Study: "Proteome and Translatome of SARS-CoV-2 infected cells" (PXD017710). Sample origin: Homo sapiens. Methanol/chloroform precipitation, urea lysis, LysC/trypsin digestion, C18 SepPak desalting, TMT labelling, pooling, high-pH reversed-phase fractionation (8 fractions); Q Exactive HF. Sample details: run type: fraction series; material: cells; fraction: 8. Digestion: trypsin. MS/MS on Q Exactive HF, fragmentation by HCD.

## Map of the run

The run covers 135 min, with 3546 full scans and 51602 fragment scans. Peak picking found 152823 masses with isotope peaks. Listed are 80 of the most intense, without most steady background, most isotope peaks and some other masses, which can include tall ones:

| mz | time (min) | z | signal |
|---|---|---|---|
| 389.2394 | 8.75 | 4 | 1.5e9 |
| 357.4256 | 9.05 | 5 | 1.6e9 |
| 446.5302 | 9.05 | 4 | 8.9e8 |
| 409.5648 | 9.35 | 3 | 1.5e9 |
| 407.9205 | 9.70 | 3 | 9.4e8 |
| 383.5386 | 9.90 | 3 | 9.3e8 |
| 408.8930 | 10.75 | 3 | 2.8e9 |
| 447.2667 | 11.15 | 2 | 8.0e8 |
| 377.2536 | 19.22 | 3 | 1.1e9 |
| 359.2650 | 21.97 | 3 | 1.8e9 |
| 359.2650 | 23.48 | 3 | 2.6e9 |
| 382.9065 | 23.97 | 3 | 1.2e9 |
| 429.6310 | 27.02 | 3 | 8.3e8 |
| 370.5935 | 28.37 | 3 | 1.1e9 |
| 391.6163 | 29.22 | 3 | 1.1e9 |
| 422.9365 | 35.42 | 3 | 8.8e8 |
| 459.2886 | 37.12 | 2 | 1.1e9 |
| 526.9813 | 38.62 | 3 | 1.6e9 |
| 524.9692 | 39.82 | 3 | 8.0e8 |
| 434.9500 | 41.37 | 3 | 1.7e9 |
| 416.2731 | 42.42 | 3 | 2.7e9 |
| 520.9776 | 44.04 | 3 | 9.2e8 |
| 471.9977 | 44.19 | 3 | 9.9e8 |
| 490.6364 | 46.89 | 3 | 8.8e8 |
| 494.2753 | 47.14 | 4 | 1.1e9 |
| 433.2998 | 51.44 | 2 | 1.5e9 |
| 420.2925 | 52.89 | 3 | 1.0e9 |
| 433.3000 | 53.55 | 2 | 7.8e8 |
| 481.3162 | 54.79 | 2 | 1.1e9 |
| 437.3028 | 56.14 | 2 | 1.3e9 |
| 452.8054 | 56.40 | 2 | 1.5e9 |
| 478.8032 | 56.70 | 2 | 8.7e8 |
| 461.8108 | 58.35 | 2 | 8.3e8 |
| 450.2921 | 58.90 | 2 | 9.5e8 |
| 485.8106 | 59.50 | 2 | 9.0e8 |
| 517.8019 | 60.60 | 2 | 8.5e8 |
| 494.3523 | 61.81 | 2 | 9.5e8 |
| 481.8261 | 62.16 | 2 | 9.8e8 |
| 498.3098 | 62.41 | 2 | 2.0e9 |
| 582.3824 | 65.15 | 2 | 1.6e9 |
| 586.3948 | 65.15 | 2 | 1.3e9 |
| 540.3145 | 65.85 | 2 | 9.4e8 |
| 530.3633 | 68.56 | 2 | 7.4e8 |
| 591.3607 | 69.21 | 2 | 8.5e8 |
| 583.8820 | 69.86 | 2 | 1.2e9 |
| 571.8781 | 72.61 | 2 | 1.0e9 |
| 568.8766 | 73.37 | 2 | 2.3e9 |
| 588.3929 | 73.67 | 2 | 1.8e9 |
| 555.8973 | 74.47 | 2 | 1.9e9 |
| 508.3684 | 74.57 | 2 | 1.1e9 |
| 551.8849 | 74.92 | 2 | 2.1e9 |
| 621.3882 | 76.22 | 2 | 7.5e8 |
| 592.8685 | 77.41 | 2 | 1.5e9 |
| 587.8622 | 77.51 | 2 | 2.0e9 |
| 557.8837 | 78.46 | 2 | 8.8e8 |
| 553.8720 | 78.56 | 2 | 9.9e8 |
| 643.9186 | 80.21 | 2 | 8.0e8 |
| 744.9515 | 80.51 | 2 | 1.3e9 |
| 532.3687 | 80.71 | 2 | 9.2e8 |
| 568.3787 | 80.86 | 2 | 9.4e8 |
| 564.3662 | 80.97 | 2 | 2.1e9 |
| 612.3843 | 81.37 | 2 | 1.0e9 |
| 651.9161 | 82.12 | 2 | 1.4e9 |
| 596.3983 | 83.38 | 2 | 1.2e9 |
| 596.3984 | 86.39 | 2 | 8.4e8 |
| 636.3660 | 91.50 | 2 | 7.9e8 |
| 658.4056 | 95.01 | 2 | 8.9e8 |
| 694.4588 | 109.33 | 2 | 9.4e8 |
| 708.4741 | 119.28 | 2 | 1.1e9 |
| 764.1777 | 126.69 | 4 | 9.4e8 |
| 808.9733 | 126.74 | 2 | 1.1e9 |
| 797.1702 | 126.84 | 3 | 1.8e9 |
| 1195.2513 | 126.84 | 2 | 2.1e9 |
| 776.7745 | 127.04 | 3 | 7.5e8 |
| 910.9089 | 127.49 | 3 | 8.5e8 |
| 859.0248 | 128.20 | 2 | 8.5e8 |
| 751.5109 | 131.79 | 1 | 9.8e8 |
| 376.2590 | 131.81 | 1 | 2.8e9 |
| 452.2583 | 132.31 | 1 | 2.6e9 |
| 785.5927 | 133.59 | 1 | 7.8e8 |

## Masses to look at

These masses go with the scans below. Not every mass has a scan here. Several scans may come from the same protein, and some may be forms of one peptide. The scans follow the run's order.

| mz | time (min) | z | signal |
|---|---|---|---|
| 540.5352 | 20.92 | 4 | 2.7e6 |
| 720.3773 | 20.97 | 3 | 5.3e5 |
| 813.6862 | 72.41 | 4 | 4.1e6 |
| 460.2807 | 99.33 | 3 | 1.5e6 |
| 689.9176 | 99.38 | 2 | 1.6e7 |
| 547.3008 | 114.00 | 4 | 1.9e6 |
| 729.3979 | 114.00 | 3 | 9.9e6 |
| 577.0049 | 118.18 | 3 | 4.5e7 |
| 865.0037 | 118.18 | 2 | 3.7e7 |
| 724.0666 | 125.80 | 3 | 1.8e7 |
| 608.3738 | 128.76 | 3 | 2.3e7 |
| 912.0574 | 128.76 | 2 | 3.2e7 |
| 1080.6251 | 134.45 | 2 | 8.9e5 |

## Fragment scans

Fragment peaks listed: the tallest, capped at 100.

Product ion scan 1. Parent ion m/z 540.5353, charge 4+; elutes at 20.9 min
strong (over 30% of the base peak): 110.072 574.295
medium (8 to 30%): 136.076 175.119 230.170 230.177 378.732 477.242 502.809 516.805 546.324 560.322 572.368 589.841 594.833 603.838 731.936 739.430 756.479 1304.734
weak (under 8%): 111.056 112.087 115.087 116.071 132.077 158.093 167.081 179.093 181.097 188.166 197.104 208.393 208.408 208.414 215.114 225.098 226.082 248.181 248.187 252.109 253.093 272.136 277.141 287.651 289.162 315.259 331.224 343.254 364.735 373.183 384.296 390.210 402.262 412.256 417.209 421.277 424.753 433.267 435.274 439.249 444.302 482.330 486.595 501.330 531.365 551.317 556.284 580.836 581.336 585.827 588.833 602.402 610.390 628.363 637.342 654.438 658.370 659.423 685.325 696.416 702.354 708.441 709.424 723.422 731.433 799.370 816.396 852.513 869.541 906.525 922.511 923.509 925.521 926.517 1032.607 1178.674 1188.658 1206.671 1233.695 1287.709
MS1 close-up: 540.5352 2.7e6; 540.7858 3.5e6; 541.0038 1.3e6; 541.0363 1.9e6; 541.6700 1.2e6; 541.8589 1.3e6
What it could be:
1. [TMT6plex]-LRQEIYSSHNQPSTGGR, secure, 99%
From: Protein POF1B (POF1B, Q8WVV4)
Fragment ions: {"110.072": "immonium H", "112.087": "immonium R-NH3", "136.076": "immonium Y", "158.093": "y1-NH3", "175.119": "y1", "197.104": "int SH-CO", "215.114": "y2-NH3", "225.098": "int SH", "230.170": "whole tag", "252.109": "int HN", "272.136": "y3-NH3", "287.651": "y6²⁺", "289.162": "y3", "315.259": "a1", "343.254": "b1", "373.183": "y4-NH3", "378.732": "b4²⁺", "390.210": "y4", "435.274": "b5²⁺", "477.242": "y5", "482.330": "b2-NH3", "486.595": "b10³⁺", "516.805": "b6²⁺", "551.317": "b7-H2O²⁺", "556.284": "y6-H2O", "560.322": "b7²⁺", "574.295": "y6", "594.833": "b8-H2O²⁺", "603.838": "b8²⁺", "610.390": "b3-NH3", "685.325": "y7-NH3", "702.354": "y7", "739.430": "b4-NH3", "799.370": "y8-NH3", "816.396": "y8", "852.513": "b5-NH3", "869.541": "b5", "1032.607": "b6", "1178.674": "a8", "1188.658": "b8-H2O", "1206.671": "b8"}

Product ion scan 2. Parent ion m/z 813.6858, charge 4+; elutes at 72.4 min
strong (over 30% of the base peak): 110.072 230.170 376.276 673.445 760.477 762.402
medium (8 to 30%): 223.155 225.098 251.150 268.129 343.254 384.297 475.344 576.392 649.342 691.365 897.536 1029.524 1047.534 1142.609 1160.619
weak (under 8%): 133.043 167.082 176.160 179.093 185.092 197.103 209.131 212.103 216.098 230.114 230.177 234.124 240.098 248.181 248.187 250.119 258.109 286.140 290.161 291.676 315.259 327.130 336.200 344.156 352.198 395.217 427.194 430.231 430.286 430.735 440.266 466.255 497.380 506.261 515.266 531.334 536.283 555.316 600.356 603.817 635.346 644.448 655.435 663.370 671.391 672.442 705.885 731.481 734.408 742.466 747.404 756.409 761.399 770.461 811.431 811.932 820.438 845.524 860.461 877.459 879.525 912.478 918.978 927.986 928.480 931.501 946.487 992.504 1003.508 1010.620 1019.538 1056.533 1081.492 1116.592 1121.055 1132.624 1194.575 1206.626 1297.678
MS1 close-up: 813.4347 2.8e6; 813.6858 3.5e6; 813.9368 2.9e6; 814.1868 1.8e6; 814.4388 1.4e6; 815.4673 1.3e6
What it could be:
1. [TMT6plex]-ISTC[Carbamidomethyl]APSTLHITQNTEQELHSPTVK[TMT6plex] at M+1, secure, 99%
From: Protein POF1B (POF1B, Q8WVV4)
Fragment ions: {"110.072": "immonium H", "133.043": "immonium C(cam)", "167.082": "int PS-H2O", "185.092": "int PS", "197.103": "int HS-CO", "212.103": "int TQ-H2O", "216.098": "int NT", "223.155": "int LH-CO", "225.098": "int HS", "230.114": "int TQ", "230.170": "whole tag", "240.098": "int EQ-H2O", "251.150": "int LH", "258.109": "int EQ", "268.129": "int PST-H2O", "286.140": "int PST", "315.259": "a1", "343.254": "b1", "344.156": "int TQN", "352.198": "int TLH", "376.276": "y1", "430.286": "b2", "440.266": "y6-H2O²⁺", "466.255": "y10³⁺", "475.344": "y2", "531.334": "b3", "536.283": "int PSTLH", "576.392": "y3", "649.342": "b10²⁺", "655.435": "y4-H2O", "663.370": "a4", "673.445": "y4", "691.365": "b4", "705.885": "b11²⁺", "734.408": "a5", "742.466": "y5-H2O", "747.404": "b12-H2O²⁺", "756.409": "b12²⁺", "760.477": "y5", "762.402": "b5", "811.431": "b13-H2O²⁺", "811.932": "b13-H2O²⁺ iso1", "820.438": "b13²⁺", "877.459": "b14²⁺", "879.525": "y6-H2O", "897.536": "y6", "912.478": "y14-NH3²⁺", "918.978": "b15-H2O²⁺", "927.986": "b15²⁺", "928.480": "b7-H2O", "946.487": "b7", "992.504": "b16²⁺", "1010.620": "y7", "1019.538": "a8", "1029.524": "b8-H2O", "1047.534": "b8", "1056.533": "b17²⁺", "1121.055": "b18²⁺", "1132.624": "a9", "1142.609": "b9-H2O", "1160.619": "b9", "1297.678": "b10"}

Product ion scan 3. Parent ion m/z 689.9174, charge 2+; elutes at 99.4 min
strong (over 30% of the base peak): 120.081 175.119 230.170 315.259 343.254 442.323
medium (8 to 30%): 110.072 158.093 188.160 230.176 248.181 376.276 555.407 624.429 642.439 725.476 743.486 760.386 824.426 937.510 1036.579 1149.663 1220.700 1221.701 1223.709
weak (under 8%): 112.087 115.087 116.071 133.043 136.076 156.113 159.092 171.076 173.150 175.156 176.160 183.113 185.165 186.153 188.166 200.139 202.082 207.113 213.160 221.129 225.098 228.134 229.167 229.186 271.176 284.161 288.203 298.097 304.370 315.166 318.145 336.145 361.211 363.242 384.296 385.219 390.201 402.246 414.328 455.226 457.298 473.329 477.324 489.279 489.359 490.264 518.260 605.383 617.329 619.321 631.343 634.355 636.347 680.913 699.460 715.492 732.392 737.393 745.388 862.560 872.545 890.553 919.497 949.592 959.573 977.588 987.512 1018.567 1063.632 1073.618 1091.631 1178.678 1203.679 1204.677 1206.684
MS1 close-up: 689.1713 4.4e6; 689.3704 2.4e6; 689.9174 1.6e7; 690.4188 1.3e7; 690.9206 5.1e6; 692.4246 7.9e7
What it could be:
1. [TMT6plex]-LVLSTFSNIR, secure, 99%
From: Protein POF1B (POF1B, Q8WVV4)
Fragment ions: {"112.087": "immonium R-NH3", "120.081": "immonium F", "158.093": "y1-NH3", "175.119": "y1", "185.165": "int VL-CO", "200.139": "int NI-CO", "202.082": "int SN", "213.160": "int VL", "228.134": "int NI", "230.170": "whole tag", "271.176": "y2-NH3", "288.203": "y2", "315.166": "int SNI", "315.259": "a1", "343.254": "b1", "385.219": "y3-NH3", "402.246": "y3", "414.328": "a2", "442.323": "b2", "489.279": "y4", "555.407": "b3", "619.321": "y5-NH3", "624.429": "b4-H2O", "636.347": "y5", "642.439": "b4", "680.913": "parent-H2O²⁺", "715.492": "a5", "725.476": "b5-H2O", "737.393": "y6", "743.486": "b5", "824.426": "y7", "862.560": "a6", "872.545": "b6-H2O", "890.553": "b6", "919.497": "y8-H2O", "937.510": "y8", "949.592": "a7", "959.573": "b7-H2O", "977.588": "b7", "1018.567": "y9-H2O", "1036.579": "y9", "1063.632": "a8", "1073.618": "b8-H2O", "1091.631": "b8"}

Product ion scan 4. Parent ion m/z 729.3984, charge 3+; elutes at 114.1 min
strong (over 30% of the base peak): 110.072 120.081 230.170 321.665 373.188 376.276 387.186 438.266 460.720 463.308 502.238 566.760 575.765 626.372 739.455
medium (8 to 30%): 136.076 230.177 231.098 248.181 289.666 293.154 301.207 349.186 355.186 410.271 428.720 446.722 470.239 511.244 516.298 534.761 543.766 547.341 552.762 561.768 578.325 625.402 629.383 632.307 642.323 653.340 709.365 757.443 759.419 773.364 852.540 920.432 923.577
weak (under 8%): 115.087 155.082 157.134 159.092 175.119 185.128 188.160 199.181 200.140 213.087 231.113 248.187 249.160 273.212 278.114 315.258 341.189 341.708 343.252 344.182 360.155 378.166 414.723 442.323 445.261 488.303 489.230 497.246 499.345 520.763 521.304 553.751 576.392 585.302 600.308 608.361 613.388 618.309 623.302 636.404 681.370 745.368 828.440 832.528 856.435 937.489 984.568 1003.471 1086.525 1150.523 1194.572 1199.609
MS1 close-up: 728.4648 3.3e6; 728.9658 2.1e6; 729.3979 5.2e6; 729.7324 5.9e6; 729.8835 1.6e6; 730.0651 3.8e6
What it could be:
1. [TMT6plex]-AHM[Oxidation]GMFTELAILYSK[TMT6plex], secure, 99%
From: Clathrin heavy chain 1 (CLTC, Q00610) (or a close relative)
Fragment ions: {"110.072": "immonium H", "120.081": "immonium F", "136.076": "immonium Y", "157.134": "int LA-CO", "185.128": "int LA", "213.087": "int TE-H2O", "230.170": "whole tag", "231.098": "int TE", "273.212": "a1", "293.154": "b3²⁺", "301.207": "b1", "321.665": "b4²⁺", "344.182": "int TEL", "360.155": "int FTE-H2O", "376.276": "y1", "378.166": "int FTE", "387.186": "b5²⁺", "410.271": "a2", "438.266": "b2", "460.720": "b6²⁺", "463.308": "y2", "502.238": "b7-H2O²⁺", "511.244": "b7²⁺", "521.304": "b3-CH4SO", "566.760": "b8-H2O²⁺", "575.765": "b8²⁺", "578.325": "b4-CH4SO", "585.302": "b3", "608.361": "y3-H2O", "623.302": "b9-H2O²⁺", "626.372": "y3", "632.307": "b9²⁺", "642.323": "b4", "709.365": "b5-CH4SO", "739.455": "y4", "745.368": "a5", "773.364": "b5", "852.540": "y5", "856.435": "b6-CH4SO", "920.432": "b6", "923.577": "y6", "1003.471": "b7-H2O", "1086.525": "b8-CH4SO", "1150.523": "b8", "1199.609": "b9-CH4SO"}

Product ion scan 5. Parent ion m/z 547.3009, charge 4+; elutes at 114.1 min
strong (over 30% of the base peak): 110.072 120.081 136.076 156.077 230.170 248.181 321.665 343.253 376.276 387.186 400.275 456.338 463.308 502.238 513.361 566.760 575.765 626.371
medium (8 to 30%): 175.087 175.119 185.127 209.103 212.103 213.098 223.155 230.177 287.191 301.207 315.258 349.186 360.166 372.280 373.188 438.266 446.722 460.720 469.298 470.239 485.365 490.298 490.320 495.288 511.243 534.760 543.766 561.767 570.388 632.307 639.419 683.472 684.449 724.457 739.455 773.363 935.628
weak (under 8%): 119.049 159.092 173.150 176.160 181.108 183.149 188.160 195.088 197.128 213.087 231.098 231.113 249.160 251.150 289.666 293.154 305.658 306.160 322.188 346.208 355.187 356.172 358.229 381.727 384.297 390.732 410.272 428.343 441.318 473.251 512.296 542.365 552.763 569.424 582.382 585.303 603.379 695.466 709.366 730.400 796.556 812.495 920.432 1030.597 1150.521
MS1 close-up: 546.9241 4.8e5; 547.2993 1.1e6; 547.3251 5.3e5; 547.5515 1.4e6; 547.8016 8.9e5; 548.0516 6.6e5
The same neutral mass as scan 4, in a different charge state and at about the same time. Recurring here: that scan's b7²⁺, b8, b8²⁺, b9²⁺, y1, y2, y3 and y4.
What it could be:
1. [TMT6plex]-AHM[Oxidation]GMFTELAILYSK[TMT6plex], secure, 99%
From: Clathrin heavy chain 1 (CLTC, Q00610) (or a close relative)
Fragment ions: {"110.072": "immonium H", "120.081": "immonium F", "136.076": "immonium Y", "185.127": "int LA", "213.087": "int TE-H2O", "223.155": "y2-H2O²⁺", "230.170": "whole tag", "231.098": "int TE", "293.154": "b3²⁺", "301.207": "b1", "321.665": "b4²⁺", "376.276": "y1", "387.186": "b5²⁺", "410.272": "a2", "438.266": "b2", "460.720": "b6²⁺", "463.308": "y2", "502.238": "b7-H2O²⁺", "511.243": "b7²⁺", "566.760": "b8-H2O²⁺", "575.765": "b8²⁺", "585.303": "b3", "626.371": "y3", "632.307": "b9²⁺", "709.366": "b5-CH4SO", "739.455": "y4", "773.363": "b5", "920.432": "b6", "1150.521": "b8"}

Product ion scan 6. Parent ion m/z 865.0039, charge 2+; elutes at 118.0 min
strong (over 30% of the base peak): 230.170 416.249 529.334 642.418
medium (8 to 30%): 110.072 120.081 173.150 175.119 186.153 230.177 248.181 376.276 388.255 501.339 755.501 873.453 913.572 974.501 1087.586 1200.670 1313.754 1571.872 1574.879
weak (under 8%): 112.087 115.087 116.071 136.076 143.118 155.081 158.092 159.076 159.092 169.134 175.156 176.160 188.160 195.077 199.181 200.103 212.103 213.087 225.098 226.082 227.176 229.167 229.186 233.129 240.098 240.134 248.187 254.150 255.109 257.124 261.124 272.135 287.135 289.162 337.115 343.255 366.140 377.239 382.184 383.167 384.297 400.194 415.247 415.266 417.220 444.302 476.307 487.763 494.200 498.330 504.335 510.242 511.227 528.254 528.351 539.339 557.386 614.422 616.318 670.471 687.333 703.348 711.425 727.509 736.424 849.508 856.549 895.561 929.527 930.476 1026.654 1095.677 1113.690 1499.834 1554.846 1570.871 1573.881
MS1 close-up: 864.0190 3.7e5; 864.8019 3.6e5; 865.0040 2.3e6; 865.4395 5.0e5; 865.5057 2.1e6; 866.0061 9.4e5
What it could be:
1. [TMT6plex]-WLLLTGISAQQNR, secure, 99%
From: Clathrin heavy chain 1 (CLTC, Q00610)
Fragment ions: {"112.087": "immonium R-NH3", "158.092": "y1-NH3", "159.076": "int TG", "159.092": "immonium W", "175.119": "y1", "199.181": "int LL-CO", "200.103": "int AQ", "227.176": "int LL", "230.170": "whole tag", "257.124": "int QQ", "272.135": "y2-NH3", "287.135": "int SAQ", "289.162": "y2", "388.255": "a1", "400.194": "y3-NH3", "416.249": "b1", "417.220": "y3", "501.339": "a2", "528.254": "y4-NH3", "529.334": "b2", "614.422": "a3", "616.318": "y5", "642.418": "b3", "703.348": "y6", "727.509": "a4", "755.501": "b4", "856.549": "b5", "873.453": "y8", "895.561": "b6-H2O", "913.572": "b6", "974.501": "y9", "1026.654": "b7", "1087.586": "y10", "1095.677": "b8-H2O", "1113.690": "b8", "1200.670": "y11", "1313.754": "y12"}

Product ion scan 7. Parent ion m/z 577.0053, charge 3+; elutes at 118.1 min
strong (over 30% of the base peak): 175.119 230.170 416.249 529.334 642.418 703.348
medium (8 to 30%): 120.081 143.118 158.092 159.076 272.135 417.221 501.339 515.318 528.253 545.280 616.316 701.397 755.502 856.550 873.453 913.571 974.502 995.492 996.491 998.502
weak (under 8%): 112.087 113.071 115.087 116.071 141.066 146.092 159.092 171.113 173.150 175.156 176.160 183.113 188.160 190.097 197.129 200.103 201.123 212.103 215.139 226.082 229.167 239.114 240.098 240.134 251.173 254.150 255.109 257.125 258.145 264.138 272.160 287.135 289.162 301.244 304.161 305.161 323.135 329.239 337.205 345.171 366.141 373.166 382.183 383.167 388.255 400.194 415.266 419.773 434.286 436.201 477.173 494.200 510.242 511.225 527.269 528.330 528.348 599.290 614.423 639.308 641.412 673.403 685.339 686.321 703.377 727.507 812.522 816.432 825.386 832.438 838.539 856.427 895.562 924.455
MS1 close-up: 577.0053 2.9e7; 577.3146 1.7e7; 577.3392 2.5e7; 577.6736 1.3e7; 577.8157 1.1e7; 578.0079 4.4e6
Same neutral mass as scan 6, at another charge and at about the same time. Shared peaks include that scan's b6, y1, y2, y3, y5, y6, y8 and y9.
What it could be:
1. [TMT6plex]-WLLLTGISAQQNR, secure, 99%
From: Clathrin heavy chain 1 (CLTC, Q00610)
Fragment ions: {"112.087": "immonium R-NH3", "141.066": "int TG-H2O", "143.118": "int GI-CO", "158.092": "y1-NH3", "159.076": "int TG", "159.092": "immonium W", "171.113": "int GI", "175.119": "y1", "183.113": "int IS-H2O", "197.129": "int LT-H2O", "200.103": "int AQ", "201.123": "int IS", "215.139": "int LT", "230.170": "whole tag", "240.134": "int GIS-H2O", "254.150": "int LTG-H2O", "257.125": "int QQ", "258.145": "int GIS", "272.135": "y2-NH3", "272.160": "int LTG", "287.135": "int SAQ", "289.162": "y2", "388.255": "a1", "400.194": "y3-NH3", "416.249": "b1", "417.221": "y3", "501.339": "a2", "527.269": "y4-H2O", "528.253": "y4-NH3", "529.334": "b2", "545.280": "y4", "599.290": "y5-NH3", "614.423": "a3", "616.316": "y5", "642.418": "b3", "685.339": "y6-H2O", "686.321": "y6-NH3", "703.348": "y6", "727.507": "a4", "755.502": "b4", "816.432": "y7", "838.539": "b5-H2O", "856.427": "y8-NH3", "856.550": "b5", "873.453": "y8", "895.562": "b6-H2O", "913.571": "b6", "974.502": "y9"}

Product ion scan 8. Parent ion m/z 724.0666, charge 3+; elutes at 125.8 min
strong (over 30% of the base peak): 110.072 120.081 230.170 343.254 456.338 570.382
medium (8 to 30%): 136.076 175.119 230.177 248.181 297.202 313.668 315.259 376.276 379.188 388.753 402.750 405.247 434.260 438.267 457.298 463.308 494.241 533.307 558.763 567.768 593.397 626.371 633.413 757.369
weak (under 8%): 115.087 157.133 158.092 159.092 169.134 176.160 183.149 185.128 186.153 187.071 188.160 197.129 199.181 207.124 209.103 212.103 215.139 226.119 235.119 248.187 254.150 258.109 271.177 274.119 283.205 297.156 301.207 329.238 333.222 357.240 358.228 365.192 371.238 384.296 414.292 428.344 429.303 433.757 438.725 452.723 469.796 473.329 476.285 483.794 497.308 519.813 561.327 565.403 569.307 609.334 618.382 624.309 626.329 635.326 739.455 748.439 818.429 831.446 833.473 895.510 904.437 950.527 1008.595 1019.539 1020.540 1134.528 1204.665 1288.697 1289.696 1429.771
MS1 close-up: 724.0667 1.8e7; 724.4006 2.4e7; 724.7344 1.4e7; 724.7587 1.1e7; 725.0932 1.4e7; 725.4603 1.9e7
Compared with scan 4, this peptide measures about 16.00 Da lighter. Shared peaks include scan 4's b1, b2, y1, y2, y3 and y4. Moved by the same mass, divided by the ion's charge: scan 4's b3 to 569.307, b4 to 626.329, b4²⁺ to 313.668, b5 to 757.369, b5²⁺ to 379.188.
What it could be:
1. [TMT6plex]-AHMGMFTELAILYSK[TMT6plex], secure, 99%
From: Clathrin heavy chain 1 (CLTC, Q00610) (or a close relative)
Fragment ions: {"110.072": "immonium H", "120.081": "immonium F", "136.076": "immonium Y", "230.170": "whole tag", "301.207": "b1", "313.668": "b4²⁺", "376.276": "y1", "379.188": "b5²⁺", "438.267": "b2", "452.723": "b6²⁺", "463.308": "y2", "494.241": "b7-H2O²⁺", "558.763": "b8-H2O²⁺", "567.768": "b8²⁺", "569.307": "b3", "624.309": "b9²⁺", "626.329": "b4", "626.371": "y3", "739.455": "y4", "757.369": "b5", "904.437": "b6", "1134.528": "b8"}

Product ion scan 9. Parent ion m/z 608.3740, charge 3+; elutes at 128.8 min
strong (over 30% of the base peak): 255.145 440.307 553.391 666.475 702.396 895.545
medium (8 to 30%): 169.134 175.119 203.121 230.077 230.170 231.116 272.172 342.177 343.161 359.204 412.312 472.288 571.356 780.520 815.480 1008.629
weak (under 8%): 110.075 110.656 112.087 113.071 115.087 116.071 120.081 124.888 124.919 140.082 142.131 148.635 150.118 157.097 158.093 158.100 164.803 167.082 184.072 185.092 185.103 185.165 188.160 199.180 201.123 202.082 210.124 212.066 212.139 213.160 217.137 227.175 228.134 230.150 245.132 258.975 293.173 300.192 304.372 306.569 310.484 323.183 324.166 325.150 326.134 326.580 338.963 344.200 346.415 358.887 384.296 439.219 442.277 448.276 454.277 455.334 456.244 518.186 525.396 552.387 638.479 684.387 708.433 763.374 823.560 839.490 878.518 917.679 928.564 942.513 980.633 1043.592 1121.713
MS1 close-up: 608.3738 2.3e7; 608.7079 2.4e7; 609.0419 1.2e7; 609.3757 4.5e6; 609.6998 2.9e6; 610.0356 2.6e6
What it could be:
1. [TMT6plex]-PLLLNDLLMVLSPR, secure, 99%
From: Clathrin heavy chain 1 (CLTC, Q00610)
Fragment ions: {"112.087": "immonium R-NH3", "157.097": "int SP-CO", "158.093": "y1-NH3", "167.082": "int SP-H2O", "175.119": "y1", "185.092": "int SP", "185.165": "int VL-CO", "199.180": "int LL-CO", "201.123": "int LS", "202.082": "int ND-CO", "203.121": "int MV-CO", "213.160": "int VL", "217.137": "int LM-CO", "227.175": "int LL", "228.134": "y4-NH3²⁺", "230.077": "int ND", "230.170": "whole tag", "231.116": "int MV", "245.132": "int LM", "255.145": "y2-NH3", "272.172": "y2", "300.192": "int VLS", "342.177": "y3-NH3", "343.161": "int LND", "344.200": "int LMV", "359.204": "y3", "412.312": "a2", "440.307": "b2", "454.277": "y4-H2O", "456.244": "int LLND", "472.288": "y4", "525.396": "a3", "553.391": "b3", "571.356": "y5", "638.479": "a4", "666.475": "b4", "684.387": "y6-H2O", "702.396": "y6", "780.520": "b5", "815.480": "y7", "878.518": "b6-NH3", "895.545": "b6", "928.564": "y8", "980.633": "a7", "1008.629": "b7", "1043.592": "y9", "1121.713": "b8"}

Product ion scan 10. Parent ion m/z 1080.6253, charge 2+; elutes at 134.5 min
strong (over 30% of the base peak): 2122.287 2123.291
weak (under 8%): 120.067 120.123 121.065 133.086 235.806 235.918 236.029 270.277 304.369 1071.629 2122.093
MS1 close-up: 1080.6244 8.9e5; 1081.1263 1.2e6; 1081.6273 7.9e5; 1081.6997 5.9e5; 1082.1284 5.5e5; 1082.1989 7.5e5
What it could be: unidentified

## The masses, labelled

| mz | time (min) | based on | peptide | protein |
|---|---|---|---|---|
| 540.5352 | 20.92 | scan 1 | [TMT6plex]-LRQEIYSSHNQPSTGGR | POF1B |
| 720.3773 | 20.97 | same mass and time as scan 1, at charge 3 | [TMT6plex]-LRQEIYSSHNQPSTGGR | POF1B |
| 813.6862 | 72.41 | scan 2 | [TMT6plex]-ISTC[Carbamidomethyl]APSTLHITQNTEQELHSPTVK[TMT6plex] at M+1 | POF1B |
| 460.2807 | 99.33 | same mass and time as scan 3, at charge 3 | [TMT6plex]-LVLSTFSNIR | POF1B |
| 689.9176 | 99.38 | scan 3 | [TMT6plex]-LVLSTFSNIR | POF1B |
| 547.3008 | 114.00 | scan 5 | [TMT6plex]-AHM[Oxidation]GMFTELAILYSK[TMT6plex] | CLTC (or a close relative) |
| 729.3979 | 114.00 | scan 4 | [TMT6plex]-AHM[Oxidation]GMFTELAILYSK[TMT6plex] | CLTC (or a close relative) |
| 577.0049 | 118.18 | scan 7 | [TMT6plex]-WLLLTGISAQQNR | CLTC |
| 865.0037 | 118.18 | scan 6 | [TMT6plex]-WLLLTGISAQQNR | CLTC |
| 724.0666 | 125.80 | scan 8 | [TMT6plex]-AHMGMFTELAILYSK[TMT6plex] | CLTC (or a close relative) |
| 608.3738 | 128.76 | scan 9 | [TMT6plex]-PLLLNDLLMVLSPR | CLTC |
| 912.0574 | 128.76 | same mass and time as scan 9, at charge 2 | [TMT6plex]-PLLLNDLLMVLSPR | CLTC |
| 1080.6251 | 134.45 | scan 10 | not assigned | - |

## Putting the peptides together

- Scans 1, 2 and 3: 3 peptides of Protein POF1B (POF1B, Q8WVV4). These scans cover residues 103-127, 330-339 and 527-543 of its 589 residues.
- Scans 4, 5, 6, 7, 8 and 9: 3 peptides of Clathrin heavy chain 1 (CLTC, Q00610). These scans cover residues 164-176, 1312-1326 and 1416-1429 of its 1675 residues. 1 of the peptides could also come from a close relative.